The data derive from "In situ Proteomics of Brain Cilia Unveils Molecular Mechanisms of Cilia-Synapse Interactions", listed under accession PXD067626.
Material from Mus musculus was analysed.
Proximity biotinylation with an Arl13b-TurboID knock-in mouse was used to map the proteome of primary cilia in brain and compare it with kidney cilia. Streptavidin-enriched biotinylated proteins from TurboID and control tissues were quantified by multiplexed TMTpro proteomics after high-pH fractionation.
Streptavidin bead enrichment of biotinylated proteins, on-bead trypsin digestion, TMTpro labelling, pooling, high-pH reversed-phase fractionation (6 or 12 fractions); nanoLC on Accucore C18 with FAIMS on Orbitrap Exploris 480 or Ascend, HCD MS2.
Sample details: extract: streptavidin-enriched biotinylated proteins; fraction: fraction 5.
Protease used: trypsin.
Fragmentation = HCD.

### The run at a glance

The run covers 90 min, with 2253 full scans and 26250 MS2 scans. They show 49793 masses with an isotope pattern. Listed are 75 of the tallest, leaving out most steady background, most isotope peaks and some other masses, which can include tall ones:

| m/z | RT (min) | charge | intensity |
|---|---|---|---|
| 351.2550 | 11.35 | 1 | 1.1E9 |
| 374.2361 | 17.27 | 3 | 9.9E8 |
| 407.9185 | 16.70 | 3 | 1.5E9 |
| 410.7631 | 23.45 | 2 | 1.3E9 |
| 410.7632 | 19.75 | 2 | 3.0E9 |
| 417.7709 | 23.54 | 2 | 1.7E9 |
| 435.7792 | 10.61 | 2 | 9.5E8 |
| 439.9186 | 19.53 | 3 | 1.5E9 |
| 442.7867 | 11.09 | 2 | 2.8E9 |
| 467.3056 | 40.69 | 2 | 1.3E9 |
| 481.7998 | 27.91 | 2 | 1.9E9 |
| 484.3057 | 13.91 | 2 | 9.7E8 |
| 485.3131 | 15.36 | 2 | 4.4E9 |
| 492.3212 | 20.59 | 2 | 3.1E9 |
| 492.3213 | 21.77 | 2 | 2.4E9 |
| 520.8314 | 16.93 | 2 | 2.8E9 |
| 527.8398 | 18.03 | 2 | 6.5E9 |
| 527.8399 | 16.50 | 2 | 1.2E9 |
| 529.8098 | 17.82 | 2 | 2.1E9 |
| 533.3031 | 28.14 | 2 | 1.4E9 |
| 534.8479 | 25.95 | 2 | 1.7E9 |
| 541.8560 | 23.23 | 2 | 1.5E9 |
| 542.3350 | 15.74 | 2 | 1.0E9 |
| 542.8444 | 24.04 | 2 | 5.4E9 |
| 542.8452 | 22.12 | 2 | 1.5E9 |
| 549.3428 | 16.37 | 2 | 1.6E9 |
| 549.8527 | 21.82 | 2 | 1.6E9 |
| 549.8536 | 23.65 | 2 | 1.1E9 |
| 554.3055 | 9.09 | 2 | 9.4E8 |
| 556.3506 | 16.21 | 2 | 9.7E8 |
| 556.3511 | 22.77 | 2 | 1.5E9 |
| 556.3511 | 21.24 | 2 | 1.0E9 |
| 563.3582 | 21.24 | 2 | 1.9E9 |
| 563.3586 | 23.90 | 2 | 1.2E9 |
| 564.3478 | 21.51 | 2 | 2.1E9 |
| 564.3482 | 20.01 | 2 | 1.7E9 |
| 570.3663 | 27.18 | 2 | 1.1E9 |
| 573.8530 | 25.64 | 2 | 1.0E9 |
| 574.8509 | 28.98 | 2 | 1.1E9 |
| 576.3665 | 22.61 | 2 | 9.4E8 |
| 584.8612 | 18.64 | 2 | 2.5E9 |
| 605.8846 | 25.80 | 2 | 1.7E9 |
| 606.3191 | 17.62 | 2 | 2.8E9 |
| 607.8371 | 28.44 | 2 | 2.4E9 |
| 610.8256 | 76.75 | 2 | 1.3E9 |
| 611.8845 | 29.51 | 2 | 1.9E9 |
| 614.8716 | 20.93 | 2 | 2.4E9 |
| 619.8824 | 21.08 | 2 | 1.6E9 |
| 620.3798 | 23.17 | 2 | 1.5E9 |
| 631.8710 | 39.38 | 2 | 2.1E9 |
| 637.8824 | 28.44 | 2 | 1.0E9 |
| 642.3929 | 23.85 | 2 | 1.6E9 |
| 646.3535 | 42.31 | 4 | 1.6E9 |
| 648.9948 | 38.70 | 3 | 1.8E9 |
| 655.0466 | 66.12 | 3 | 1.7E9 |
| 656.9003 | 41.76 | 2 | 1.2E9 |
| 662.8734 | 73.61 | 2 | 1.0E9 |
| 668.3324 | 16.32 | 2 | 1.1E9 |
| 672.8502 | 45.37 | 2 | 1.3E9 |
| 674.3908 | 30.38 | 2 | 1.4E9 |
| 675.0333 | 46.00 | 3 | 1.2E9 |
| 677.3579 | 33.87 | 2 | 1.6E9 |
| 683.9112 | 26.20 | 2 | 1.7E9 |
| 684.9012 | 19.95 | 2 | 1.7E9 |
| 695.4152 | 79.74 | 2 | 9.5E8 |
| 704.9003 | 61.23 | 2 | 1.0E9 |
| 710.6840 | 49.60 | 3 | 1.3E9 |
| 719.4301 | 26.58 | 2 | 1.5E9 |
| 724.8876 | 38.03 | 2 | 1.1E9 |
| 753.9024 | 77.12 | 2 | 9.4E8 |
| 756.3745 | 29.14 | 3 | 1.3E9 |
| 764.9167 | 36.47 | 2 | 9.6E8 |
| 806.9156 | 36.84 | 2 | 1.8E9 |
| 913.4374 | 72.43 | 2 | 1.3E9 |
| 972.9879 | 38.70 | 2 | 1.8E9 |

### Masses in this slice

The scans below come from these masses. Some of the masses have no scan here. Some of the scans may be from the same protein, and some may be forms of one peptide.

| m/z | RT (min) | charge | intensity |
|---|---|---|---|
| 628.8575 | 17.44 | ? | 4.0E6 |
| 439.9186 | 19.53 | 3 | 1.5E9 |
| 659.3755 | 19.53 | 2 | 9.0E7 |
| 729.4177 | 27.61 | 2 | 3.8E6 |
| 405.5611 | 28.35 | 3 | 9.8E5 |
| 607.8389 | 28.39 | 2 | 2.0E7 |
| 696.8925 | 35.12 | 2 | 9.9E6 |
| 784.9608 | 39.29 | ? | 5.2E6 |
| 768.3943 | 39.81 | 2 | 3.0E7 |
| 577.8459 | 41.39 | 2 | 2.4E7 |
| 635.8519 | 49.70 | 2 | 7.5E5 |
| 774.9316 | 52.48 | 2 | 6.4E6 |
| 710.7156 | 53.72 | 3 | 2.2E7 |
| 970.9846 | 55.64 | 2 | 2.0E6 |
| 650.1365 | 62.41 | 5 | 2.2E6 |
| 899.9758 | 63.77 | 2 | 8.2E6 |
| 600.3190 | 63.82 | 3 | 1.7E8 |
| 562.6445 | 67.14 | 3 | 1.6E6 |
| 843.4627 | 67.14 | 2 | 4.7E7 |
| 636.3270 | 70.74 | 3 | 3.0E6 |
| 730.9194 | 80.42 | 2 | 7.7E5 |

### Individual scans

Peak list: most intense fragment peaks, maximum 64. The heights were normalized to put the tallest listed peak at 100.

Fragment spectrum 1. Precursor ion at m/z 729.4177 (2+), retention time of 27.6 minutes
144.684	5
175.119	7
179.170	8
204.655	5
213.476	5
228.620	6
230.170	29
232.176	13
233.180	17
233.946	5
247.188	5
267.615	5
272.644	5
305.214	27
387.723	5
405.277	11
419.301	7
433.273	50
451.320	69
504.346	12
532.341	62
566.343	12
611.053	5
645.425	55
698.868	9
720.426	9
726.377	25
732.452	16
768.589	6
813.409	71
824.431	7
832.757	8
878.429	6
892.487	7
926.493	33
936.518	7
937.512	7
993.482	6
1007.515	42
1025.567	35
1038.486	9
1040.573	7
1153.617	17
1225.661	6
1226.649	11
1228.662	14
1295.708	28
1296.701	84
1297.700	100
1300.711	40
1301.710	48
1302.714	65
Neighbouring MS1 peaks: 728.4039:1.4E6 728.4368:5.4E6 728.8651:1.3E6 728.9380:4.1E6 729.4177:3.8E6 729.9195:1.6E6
Possible peptides:
* (+304.21)-QVISC(+57.02)DK(+304.21) - 99%
Annotated peaks: 305.214 [cleaved tag]; 405.277 [a1]; 433.273 [b1]; 451.320 [y1]; 504.346 [a2]; 532.341 [b2]; 566.343 [y2]; 645.425 [b3]; 726.377 [y3]; 732.452 [b4]; 813.409 [y4]; 892.487 [b5]; 926.493 [y5]; 1007.515 [b6]; 1025.567 [y6]

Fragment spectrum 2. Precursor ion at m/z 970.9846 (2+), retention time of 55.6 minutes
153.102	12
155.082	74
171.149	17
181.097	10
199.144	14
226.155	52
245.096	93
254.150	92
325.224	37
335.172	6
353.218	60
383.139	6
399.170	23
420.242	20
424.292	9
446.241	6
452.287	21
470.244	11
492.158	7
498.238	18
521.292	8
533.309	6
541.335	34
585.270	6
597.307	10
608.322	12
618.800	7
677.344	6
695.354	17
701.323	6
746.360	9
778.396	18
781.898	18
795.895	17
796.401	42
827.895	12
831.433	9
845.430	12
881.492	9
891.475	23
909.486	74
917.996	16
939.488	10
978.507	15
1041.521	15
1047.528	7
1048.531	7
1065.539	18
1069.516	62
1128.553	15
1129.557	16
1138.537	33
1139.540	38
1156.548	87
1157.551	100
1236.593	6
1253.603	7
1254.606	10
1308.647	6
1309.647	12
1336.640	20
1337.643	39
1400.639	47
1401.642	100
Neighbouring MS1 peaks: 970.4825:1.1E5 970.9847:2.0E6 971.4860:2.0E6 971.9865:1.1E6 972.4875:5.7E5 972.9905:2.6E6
Possible peptides:
* (+304.21)-DTSSTLC(+57.02)SPM(+15.99)PGVVVA - 98%
Annotated peaks: 254.150 [PGV internal]; 353.218 [PGVV internal]; 399.170 [PM(+15.99)PG internal]; 420.242 [b1]; 452.287 [PGVVV internal]; 492.158 [C(+57.02)SPM(+15.99) internal]; 498.238 [PM(+15.99)PGV internal]; 521.292 [b2]; 541.335 [y6]; 597.307 [PM(+15.99)PGVV internal]; 608.322 [b3]; 677.344 [b4-18]; 695.354 [b4]; 778.396 [b5-18]; 796.401 [b5]; 881.492 [a6]; 891.475 [b6-18]; 909.486 [b6]; 1041.521 [a7]; 1069.516 [b7]; 1128.553 [a8]; 1129.557 [a8 13C]; 1138.537 [b8-18]; 1139.540 [b8-18 13C]; 1156.548 [b8]; 1157.551 [b8 13C]; 1253.603 [b9]; 1254.606 [b9 13C]; 1336.640 [b10-64]; 1400.639 [b10]

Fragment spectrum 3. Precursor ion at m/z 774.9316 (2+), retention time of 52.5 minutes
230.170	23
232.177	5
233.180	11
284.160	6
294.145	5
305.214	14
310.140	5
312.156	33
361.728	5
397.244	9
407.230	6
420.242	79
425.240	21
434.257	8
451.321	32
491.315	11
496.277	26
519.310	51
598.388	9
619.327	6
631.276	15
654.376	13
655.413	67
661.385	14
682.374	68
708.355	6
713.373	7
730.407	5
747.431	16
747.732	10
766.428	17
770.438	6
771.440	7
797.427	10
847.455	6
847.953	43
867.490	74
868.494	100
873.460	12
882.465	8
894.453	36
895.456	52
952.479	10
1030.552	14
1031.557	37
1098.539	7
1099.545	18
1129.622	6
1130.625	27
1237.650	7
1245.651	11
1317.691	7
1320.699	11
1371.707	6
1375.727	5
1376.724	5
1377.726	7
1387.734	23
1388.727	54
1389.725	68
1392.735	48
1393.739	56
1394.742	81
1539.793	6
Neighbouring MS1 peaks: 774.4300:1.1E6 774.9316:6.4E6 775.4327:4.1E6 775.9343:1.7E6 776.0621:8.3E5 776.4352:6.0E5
Possible peptides:
* (+304.21)-DVYPDGFK(+304.21) - 99%
Annotated peaks: 305.214 [cleaved tag]; 420.242 [b1]; 425.240 [y5-18^2+]; 451.321 [y1]; 491.315 [a2]; 519.310 [b2]; 598.388 [y2]; 654.376 [a3]; 655.413 [y3]; 682.374 [b3]; 770.438 [y4]; 867.490 [y5]; 894.453 [b5]; 1030.552 [y6]; 1098.539 [b7]; 1129.622 [y7]

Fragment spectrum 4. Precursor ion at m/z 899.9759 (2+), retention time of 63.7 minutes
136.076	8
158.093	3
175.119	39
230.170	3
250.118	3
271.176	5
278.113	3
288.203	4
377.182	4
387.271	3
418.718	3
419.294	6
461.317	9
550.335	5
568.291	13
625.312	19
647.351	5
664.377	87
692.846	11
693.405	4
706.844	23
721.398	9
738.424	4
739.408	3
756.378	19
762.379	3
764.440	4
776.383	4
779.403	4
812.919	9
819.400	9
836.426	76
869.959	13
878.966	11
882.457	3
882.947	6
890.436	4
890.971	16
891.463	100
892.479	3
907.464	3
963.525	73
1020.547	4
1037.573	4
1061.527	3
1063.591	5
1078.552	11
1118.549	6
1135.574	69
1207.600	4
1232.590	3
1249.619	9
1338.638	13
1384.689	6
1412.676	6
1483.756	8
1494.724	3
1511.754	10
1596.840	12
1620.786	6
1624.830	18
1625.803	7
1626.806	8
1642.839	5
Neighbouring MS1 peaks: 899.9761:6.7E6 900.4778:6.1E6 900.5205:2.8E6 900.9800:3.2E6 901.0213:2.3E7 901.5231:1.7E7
Possible peptides:
* (+304.21)-RMEDALDNYVIR - 99%
Annotated peaks: 136.076 [imm. Y]; 158.093 [y1-17]; 175.119 [y1]; 250.118 [NY-28 internal]; 271.176 [y2-17]; 278.113 [NY internal]; 288.203 [y2]; 377.182 [NYV internal]; 387.271 [y3]; 461.317 [b1]; 550.335 [y4]; 568.291 [b7^2+]; 625.312 [b8^2+]; 647.351 [y5-17]; 664.377 [y5]; 693.405 [a3]; 706.844 [b9^2+]; 721.398 [b3]; 756.378 [b10^2+]; 762.379 [y6-17]; 779.403 [y6]; 812.919 [b11^2+]; 819.400 [b4-17]; 836.426 [b4]; 890.436 [b5-17]; 890.971 [prec-18^2+]; 891.463 [prec-17^2+]; 907.464 [b5]; 963.525 [y8]; 1020.547 [b6]; 1061.527 [y9-17]; 1078.552 [y9]; 1118.549 [b7-17]; 1135.574 [b7]; 1207.600 [y10]; 1232.590 [b8-17]; 1249.619 [b8]; 1338.638 [y11]; 1384.689 [a9]; 1412.676 [b9]; 1483.756 [a10]; 1494.724 [b10-17]; 1511.754 [b10]; 1596.840 [a11]; 1624.830 [b11]

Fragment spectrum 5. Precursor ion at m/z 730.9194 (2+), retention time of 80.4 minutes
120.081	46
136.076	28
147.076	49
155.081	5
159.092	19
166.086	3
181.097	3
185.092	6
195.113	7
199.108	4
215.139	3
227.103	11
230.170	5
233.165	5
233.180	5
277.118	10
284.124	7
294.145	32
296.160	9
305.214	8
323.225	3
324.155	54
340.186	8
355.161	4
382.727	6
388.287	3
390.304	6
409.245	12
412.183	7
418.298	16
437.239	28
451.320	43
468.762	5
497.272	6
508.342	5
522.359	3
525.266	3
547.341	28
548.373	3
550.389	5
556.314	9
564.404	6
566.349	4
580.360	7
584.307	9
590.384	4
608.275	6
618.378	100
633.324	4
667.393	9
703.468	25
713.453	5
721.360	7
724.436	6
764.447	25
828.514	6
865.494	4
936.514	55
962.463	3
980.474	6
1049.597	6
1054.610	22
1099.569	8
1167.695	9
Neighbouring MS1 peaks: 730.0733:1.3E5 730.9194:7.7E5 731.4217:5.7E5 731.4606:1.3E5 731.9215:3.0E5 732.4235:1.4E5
Possible peptides:
* (+304.21)-IEALPPELFQ - 99%
Annotated peaks: 120.081 [imm. F]; 147.076 [y1]; 277.118 [y2-17]; 294.145 [y2]; 305.214 [cleaved tag]; 324.155 [PPE internal]; 340.186 [PEL internal]; 390.304 [a1]; 418.298 [b1]; 437.239 [LPPE internal]; 547.341 [b2]; 584.307 [PPELF internal]; 590.384 [a3]; 618.378 [b3]; 633.324 [y5]; 713.453 [b4-18]; 828.514 [b5]; 1054.610 [b7]; 1167.695 [b8]

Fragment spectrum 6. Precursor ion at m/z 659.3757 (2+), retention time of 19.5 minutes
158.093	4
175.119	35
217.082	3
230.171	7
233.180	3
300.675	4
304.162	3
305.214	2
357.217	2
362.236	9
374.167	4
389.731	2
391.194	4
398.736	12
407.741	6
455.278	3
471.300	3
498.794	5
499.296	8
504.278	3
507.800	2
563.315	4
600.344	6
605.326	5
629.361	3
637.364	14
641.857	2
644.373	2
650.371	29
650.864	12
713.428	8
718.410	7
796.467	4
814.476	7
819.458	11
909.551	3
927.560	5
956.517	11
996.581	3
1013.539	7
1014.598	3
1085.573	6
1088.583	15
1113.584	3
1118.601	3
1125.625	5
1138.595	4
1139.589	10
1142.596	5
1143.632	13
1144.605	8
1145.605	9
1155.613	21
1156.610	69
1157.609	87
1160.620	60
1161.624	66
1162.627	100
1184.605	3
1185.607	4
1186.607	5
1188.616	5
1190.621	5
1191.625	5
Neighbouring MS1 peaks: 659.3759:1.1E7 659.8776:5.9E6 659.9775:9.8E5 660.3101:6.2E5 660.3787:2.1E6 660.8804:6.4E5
Possible peptides:
* (+304.21)-GHTLTLSER - 99%
Annotated peaks: 158.093 [y1-17]; 175.119 [y1]; 304.162 [y2]; 305.214 [cleaved tag]; 357.217 [b4^2+]; 362.236 [b1]; 374.167 [y3-17]; 391.194 [y3]; 398.736 [b5-18^2+]; 407.741 [b5^2+]; 455.278 [b6-18^2+]; 471.300 [a2]; 498.794 [b7-18^2+]; 499.296 [b2]; 504.278 [y4]; 507.800 [b7^2+]; 563.315 [b8-18^2+]; 600.344 [b3]; 605.326 [y5]; 650.371 [prec-18^2+]; 650.864 [prec-17^2+]; 713.428 [b4]; 718.410 [y6]; 796.467 [b5-18]; 814.476 [b5]; 819.458 [y7]; 909.551 [b6-18]; 927.560 [b6]; 956.517 [y8]; 996.581 [b7-18]; 1014.598 [b7]; 1125.625 [b8-18]; 1143.632 [b8]

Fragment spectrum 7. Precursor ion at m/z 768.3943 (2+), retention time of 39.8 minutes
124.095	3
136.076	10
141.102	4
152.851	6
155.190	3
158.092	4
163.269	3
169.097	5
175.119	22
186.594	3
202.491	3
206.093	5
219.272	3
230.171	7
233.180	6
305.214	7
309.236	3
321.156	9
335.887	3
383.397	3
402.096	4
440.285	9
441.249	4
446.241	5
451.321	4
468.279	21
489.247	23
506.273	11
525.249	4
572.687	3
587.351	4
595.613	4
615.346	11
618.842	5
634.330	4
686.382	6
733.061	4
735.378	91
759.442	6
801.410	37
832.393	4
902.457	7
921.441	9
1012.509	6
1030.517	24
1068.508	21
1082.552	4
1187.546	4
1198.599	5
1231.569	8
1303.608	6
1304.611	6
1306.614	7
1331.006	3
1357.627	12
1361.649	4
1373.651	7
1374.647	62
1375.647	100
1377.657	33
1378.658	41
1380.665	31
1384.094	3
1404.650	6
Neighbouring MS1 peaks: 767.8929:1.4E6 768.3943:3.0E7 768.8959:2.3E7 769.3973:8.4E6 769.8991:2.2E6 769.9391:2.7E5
Possible peptides:
* (+304.21)-YFADTQPAYR - 99%
Annotated peaks: 136.076 [imm. Y]; 141.102 [PA-28 internal]; 158.092 [y1-17]; 169.097 [PA internal]; 175.119 [y1]; 305.214 [cleaved tag]; 321.156 [y2-17]; 440.285 [a1]; 468.279 [b1]; 489.247 [y4-17]; 506.273 [y4]; 587.351 [a2]; 615.346 [b2]; 634.330 [y5]; 686.382 [b3]; 735.378 [y6]; 801.410 [b4]; 832.393 [y7-18]; 902.457 [b5]; 921.441 [y8]; 1012.509 [b6-18]; 1030.517 [b6]; 1068.508 [y9]; 1198.599 [b8]

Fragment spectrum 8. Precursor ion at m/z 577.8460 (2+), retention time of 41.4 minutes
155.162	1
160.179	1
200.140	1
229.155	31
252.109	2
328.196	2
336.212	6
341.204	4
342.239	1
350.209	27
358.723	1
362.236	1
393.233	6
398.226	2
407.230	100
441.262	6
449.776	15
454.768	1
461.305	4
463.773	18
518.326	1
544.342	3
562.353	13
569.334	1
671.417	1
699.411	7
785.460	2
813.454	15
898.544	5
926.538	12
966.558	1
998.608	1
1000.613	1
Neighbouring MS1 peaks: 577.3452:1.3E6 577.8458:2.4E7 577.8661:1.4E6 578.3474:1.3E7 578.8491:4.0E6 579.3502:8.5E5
Possible peptides:
* (+304.21)-GVTHNIPL - 99%
Annotated peaks: 229.155 [y2]; 252.109 [HN internal]; 341.204 [b4-18^2+]; 342.239 [y3]; 350.209 [b4^2+]; 362.236 [b1]; 398.226 [b5-18^2+]; 407.230 [b5^2+]; 454.768 [b6-18^2+]; 461.305 [b2]; 463.773 [b6^2+]; 544.342 [b3-18]; 562.353 [b3]; 569.334 [prec-17^2+]; 671.417 [a4]; 699.411 [b4]; 785.460 [a5]; 813.454 [b5]; 898.544 [a6]; 926.538 [b6]

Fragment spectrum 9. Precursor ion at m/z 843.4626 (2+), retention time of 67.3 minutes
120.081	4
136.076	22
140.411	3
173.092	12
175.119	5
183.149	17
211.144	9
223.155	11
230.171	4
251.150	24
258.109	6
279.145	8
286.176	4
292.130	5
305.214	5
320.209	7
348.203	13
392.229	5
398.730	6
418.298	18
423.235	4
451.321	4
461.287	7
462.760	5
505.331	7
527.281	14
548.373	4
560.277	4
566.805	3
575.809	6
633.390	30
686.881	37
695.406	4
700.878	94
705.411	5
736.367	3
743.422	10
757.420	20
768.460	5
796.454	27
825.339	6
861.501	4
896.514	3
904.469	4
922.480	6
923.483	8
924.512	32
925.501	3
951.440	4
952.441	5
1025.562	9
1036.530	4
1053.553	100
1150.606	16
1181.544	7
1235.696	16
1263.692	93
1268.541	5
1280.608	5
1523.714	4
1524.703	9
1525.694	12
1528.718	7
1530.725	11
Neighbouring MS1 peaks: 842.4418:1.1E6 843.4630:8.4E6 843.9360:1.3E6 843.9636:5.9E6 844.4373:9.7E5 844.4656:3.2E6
Possible peptides:
* (+304.21)-LSQYQEPIHLPG - 99%
Annotated peaks: 136.076 [imm. Y]; 173.092 [y2]; 183.149 [PI-28 internal]; 211.144 [PI internal]; 223.155 [IH-28 internal]; 251.150 [IH internal]; 258.109 [QE internal]; 286.176 [y3]; 292.130 [QY internal]; 305.214 [cleaved tag]; 348.203 [PIH internal]; 418.298 [b1]; 423.235 [y4]; 461.287 [PIHL internal]; 505.331 [b2]; 633.390 [b3]; 700.878 [b9^2+]; 757.420 [b10^2+]; 768.460 [a4]; 796.454 [b4]; 896.514 [a5]; 924.512 [b5]; 1025.562 [a6]; 1036.530 [b6-17]; 1053.553 [b6]; 1150.606 [b7]; 1235.696 [a8]; 1263.692 [b8]

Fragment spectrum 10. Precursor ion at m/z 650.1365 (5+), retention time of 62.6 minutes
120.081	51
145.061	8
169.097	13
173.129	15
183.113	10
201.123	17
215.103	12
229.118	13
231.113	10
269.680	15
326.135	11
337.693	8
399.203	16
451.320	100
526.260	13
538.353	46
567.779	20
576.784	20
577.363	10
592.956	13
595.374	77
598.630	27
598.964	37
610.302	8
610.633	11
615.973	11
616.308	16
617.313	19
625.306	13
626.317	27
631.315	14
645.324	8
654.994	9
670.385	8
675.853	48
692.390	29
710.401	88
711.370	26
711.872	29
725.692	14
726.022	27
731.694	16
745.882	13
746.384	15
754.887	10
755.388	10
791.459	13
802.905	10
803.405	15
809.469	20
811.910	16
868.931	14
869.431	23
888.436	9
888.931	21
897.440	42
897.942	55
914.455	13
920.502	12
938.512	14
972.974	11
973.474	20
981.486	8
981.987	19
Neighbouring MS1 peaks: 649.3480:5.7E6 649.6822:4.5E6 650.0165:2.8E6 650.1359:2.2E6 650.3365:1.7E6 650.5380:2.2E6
Possible peptides:
* (+304.21)-LHDEDHTVVASNNGPAFTVEVDGSK(+304.21) - 99%
Annotated peaks: 120.081 [imm. F]; 145.061 [GS internal]; 169.097 [PA internal]; 173.129 [TV-28 internal]; 183.113 [TV-18 internal]; 201.123 [TV internal]; 215.103 [VD internal]; 229.118 [VE internal]; 269.680 [y2^2+]; 451.320 [y1]; 526.260 [b6^2+]; 538.353 [y2]; 567.779 [b7-18^2+]; 576.784 [b7^2+]; 577.363 [y3-18]; 595.374 [y3]; 598.630 [b14^3+]; 598.964 [b14^3+ 13C]; 617.313 [b8-18^2+]; 626.317 [b8^2+]; 645.324 [PAFTVE internal]; 670.385 [b3]; 675.853 [b9^2+]; 692.390 [y4-18]; 710.401 [y4]; 711.370 [b10^2+]; 711.872 [b10^2+ 13C]; 745.882 [b11-18^2+]; 746.384 [b11-18^2+ 13C]; 754.887 [b11^2+]; 755.388 [b11^2+ 13C]; 791.459 [y5-18]; 802.905 [b12-18^2+]; 803.405 [b12-18^2+ 13C]; 809.469 [y5]; 811.910 [b12^2+]; 868.931 [b13^2+]; 869.431 [b13^2+ 13C]; 888.436 [b14-18^2+]; 888.931 [b14-17^2+]; 897.440 [b14^2+]; 897.942 [b14^2+ 13C]; 914.455 [b5]; 920.502 [y6-18]; 938.512 [y6]; 972.974 [b16-17^2+]; 973.474 [b16-17^2+ 13C]; 981.486 [b16^2+]; 981.987 [b16^2+ 13C]

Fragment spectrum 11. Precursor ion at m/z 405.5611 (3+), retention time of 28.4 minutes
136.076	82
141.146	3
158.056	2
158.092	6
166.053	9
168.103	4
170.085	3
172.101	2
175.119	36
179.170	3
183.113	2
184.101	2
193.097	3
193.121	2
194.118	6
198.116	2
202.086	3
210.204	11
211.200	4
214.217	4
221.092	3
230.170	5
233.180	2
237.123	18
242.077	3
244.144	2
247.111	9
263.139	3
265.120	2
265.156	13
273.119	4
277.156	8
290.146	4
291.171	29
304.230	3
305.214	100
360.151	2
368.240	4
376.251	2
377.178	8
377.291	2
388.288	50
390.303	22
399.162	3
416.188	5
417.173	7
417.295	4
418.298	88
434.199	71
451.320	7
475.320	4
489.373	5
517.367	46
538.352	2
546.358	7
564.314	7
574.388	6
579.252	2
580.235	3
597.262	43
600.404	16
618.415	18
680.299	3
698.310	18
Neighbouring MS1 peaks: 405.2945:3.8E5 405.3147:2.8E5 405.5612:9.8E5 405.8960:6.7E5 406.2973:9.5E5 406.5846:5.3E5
Possible peptides:
* (+304.21)-LVTYGSDR - 99%
Annotated peaks: 136.076 [imm. Y]; 158.092 [y1-17]; 175.119 [y1]; 193.097 [YG-28 internal]; 221.092 [YG internal]; 237.123 [TY-28 internal]; 265.120 [TY internal]; 273.119 [y2-17]; 290.146 [y2]; 305.214 [cleaved tag]; 360.151 [y3-17]; 377.178 [y3]; 390.303 [a1]; 416.188 [y4-18]; 417.173 [y4-17]; 418.298 [b1]; 434.199 [y4]; 489.373 [a2]; 517.367 [b2]; 579.252 [y5-18]; 580.235 [y5-17]; 597.262 [y5]; 600.404 [b3-18]; 618.415 [b3]; 680.299 [y6-18]; 698.310 [y6]

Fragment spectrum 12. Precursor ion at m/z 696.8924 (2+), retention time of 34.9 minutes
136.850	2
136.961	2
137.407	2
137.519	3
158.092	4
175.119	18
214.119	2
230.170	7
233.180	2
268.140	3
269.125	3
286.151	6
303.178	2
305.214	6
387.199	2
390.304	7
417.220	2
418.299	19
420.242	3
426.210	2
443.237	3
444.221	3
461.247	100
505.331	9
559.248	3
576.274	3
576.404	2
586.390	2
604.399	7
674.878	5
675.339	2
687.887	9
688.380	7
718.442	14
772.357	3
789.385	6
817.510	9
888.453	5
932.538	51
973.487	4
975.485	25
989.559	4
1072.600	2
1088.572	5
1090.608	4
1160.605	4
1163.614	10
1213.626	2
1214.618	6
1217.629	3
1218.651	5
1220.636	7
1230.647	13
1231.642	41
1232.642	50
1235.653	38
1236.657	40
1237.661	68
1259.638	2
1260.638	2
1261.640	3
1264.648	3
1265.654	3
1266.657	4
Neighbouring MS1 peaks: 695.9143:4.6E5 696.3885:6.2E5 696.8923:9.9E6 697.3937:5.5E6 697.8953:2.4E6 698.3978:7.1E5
Possible peptides:
* (+304.21)-LSVNVDGTQR - 99%
Annotated peaks: 158.092 [y1-17]; 175.119 [y1]; 214.119 [VN internal]; 286.151 [y2-17]; 303.178 [y2]; 305.214 [cleaved tag]; 387.199 [y3-17]; 390.304 [a1]; 418.299 [b1]; 443.237 [y4-18]; 444.221 [y4-17]; 461.247 [y4]; 505.331 [b2]; 559.248 [y5-17]; 576.274 [y5]; 576.404 [a3]; 586.390 [b3-18]; 604.399 [b3]; 675.339 [y6]; 687.887 [prec-18^2+]; 688.380 [prec-17^2+]; 718.442 [b4]; 772.357 [y7-17]; 789.385 [y7]; 817.510 [b5]; 888.453 [y8]; 932.538 [b6]; 975.485 [y9]; 989.559 [b7]; 1072.600 [b8-18]; 1090.608 [b8]

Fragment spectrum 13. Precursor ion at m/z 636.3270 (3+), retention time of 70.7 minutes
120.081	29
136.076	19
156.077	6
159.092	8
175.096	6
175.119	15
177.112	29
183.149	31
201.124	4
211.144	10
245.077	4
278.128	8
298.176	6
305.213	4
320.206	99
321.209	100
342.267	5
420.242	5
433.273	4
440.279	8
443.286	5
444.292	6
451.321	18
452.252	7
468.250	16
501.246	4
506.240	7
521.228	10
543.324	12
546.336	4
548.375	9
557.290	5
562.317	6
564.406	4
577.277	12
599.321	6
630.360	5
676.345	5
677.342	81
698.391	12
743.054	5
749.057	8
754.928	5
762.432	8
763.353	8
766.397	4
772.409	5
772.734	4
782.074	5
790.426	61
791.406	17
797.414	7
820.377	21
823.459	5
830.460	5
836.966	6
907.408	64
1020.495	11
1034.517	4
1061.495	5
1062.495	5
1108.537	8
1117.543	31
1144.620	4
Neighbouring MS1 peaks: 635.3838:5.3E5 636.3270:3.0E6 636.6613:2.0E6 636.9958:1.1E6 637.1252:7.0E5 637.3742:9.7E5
Possible peptides:
* (+304.21)-QEDIPISGWAVECR - 99%
Annotated peaks: 159.092 [imm. W]; 175.119 [y1]; 278.128 [y2]; 298.176 [PIS internal]; 305.213 [cleaved tag]; 433.273 [b1]; 506.240 [y4]; 562.317 [b2]; 577.277 [y5]; 677.342 [b3]; 762.432 [a4]; 763.353 [y6]; 772.409 [b4-18]; 790.426 [b4]; 820.377 [y7]; 907.408 [y8]; 1020.495 [y9]; 1117.543 [y10]; 1144.620 [b8]

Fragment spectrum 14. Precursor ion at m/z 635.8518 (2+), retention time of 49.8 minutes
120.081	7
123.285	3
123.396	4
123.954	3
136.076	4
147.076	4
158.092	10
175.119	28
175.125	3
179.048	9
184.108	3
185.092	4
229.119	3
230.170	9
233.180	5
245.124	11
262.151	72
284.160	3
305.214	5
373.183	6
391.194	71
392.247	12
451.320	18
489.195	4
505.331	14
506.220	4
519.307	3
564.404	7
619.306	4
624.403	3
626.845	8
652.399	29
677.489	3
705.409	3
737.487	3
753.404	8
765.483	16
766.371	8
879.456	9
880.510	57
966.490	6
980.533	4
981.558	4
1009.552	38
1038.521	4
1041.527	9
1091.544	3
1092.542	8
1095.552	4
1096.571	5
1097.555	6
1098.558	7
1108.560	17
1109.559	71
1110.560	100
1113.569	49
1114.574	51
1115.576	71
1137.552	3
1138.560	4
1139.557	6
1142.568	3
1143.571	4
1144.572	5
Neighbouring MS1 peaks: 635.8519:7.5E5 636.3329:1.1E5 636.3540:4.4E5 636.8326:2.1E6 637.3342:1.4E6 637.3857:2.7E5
Possible peptides:
* (+304.21)-SLFLDESR - 99%
Annotated peaks: 120.081 [imm. F]; 158.092 [y1-17]; 175.119 [y1]; 229.119 [LD internal]; 245.124 [y2-17]; 262.151 [y2]; 305.214 [cleaved tag]; 373.183 [y3-18]; 391.194 [y3]; 392.247 [b1]; 489.195 [y4-17]; 505.331 [b2]; 506.220 [y4]; 619.306 [y5]; 624.403 [a3]; 626.845 [prec-18^2+]; 652.399 [b3]; 737.487 [a4]; 765.483 [b4]; 766.371 [y6]; 879.456 [y7]; 880.510 [b5]; 981.558 [a6]; 1009.552 [b6]

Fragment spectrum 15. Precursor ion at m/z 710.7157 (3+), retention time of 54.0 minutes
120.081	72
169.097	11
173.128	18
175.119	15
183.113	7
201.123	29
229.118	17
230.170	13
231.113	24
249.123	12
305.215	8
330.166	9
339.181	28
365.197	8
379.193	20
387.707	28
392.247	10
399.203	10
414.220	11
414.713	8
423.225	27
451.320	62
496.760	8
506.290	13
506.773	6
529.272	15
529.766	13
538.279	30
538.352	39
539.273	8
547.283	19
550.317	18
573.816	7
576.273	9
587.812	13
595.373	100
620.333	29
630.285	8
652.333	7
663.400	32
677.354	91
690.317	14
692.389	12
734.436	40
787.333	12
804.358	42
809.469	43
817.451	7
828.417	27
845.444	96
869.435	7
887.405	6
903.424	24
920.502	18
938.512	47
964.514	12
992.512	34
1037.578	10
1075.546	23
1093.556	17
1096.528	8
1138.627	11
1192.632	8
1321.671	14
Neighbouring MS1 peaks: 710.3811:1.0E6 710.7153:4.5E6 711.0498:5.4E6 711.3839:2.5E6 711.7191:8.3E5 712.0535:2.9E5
Relative to scan 10, the neutral mass is about 1116.52 Da lighter. The peaks in common include scan 10's y1, y2, y3, y5 and y6.
Possible peptides:
* (+304.21)-SNNGPAFTVEVDGSK(+304.21) - 99%
Annotated peaks: 120.081 [imm. F]; 169.097 [PA internal]; 173.128 [TV-28 internal]; 183.113 [TV-18 internal]; 201.123 [TV internal]; 229.118 [VE internal]; 231.113 [FT-18 internal]; 249.123 [FT internal]; 305.215 [cleaved tag]; 330.166 [TVE internal]; 392.247 [b1]; 451.320 [y1]; 506.290 [b2]; 538.352 [y2]; 595.373 [y3]; 620.333 [b3]; 677.354 [b4]; 692.389 [y4-18]; 809.469 [y5]; 817.451 [a6]; 828.417 [b6-17]; 845.444 [b6]; 920.502 [y6-18]; 938.512 [y6]; 964.514 [a7]; 992.512 [b7]; 1037.578 [y7]; 1075.546 [b8-18]; 1093.556 [b8]; 1138.627 [y8]; 1192.632 [b9]; 1321.671 [b10]

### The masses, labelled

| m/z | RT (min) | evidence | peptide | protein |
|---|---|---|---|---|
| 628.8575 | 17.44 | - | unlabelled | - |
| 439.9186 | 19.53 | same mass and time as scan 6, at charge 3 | (+304.21)-GHTLTLSER | Pcca |
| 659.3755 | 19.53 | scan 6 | (+304.21)-GHTLTLSER | Pcca |
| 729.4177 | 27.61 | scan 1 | (+304.21)-QVISC(+57.02)DK(+304.21) | Diras1 (or a close relative) |
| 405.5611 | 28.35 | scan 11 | (+304.21)-LVTYGSDR | Pcca |
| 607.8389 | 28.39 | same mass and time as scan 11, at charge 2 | (+304.21)-LVTYGSDR | Pcca |
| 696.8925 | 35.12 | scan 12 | (+304.21)-LSVNVDGTQR | Pcca |
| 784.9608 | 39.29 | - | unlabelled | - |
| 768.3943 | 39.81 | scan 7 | (+304.21)-YFADTQPAYR | Lrrc8a |
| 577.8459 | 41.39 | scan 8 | (+304.21)-GVTHNIPL | Pcca |
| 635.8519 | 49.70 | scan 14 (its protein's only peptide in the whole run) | (+304.21)-SLFLDESR | Ruvbl2 (rests on one peptide) |
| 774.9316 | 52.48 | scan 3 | (+304.21)-DVYPDGFK(+304.21) | Pcca |
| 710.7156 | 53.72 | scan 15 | (+304.21)-SNNGPAFTVEVDGSK(+304.21) | Pcca |
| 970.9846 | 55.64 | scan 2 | (+304.21)-DTSSTLC(+57.02)SPM(+15.99)PGVVVA | Pcca |
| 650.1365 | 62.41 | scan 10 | (+304.21)-LHDEDHTVVASNNGPAFTVEVDGSK(+304.21) | Pcca |
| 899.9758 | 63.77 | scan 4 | (+304.21)-RMEDALDNYVIR | Pcca |
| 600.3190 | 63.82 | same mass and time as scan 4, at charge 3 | (+304.21)-RMEDALDNYVIR | Pcca |
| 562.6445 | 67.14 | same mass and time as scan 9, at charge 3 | (+304.21)-LSQYQEPIHLPG | Pcca |
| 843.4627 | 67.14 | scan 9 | (+304.21)-LSQYQEPIHLPG | Pcca |
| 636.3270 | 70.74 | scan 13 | (+304.21)-QEDIPISGWAVECR | Pcca |
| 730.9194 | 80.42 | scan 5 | (+304.21)-IEALPPELFQ | Lrrc8a |

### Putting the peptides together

- Scans 2, 3, 4, 6, 8, 9, 10, 11, 12, 13 and 15: 11 peptides of Propionyl-CoA carboxylase alpha chain, mitochondrial (Pcca, Q91ZA3). These scans cover residues 382-395, 413-424, 448-455, 461-480, 502-518, 561-585, 599-608 and 653-668 of its 724 residues.
- Scans 5 and 7: 2 peptides of Volume-regulated anion channel subunit LRRC8A (Lrrc8a, Q80WG5). These scans cover residues 9-18 and 720-729 of its 810 residues.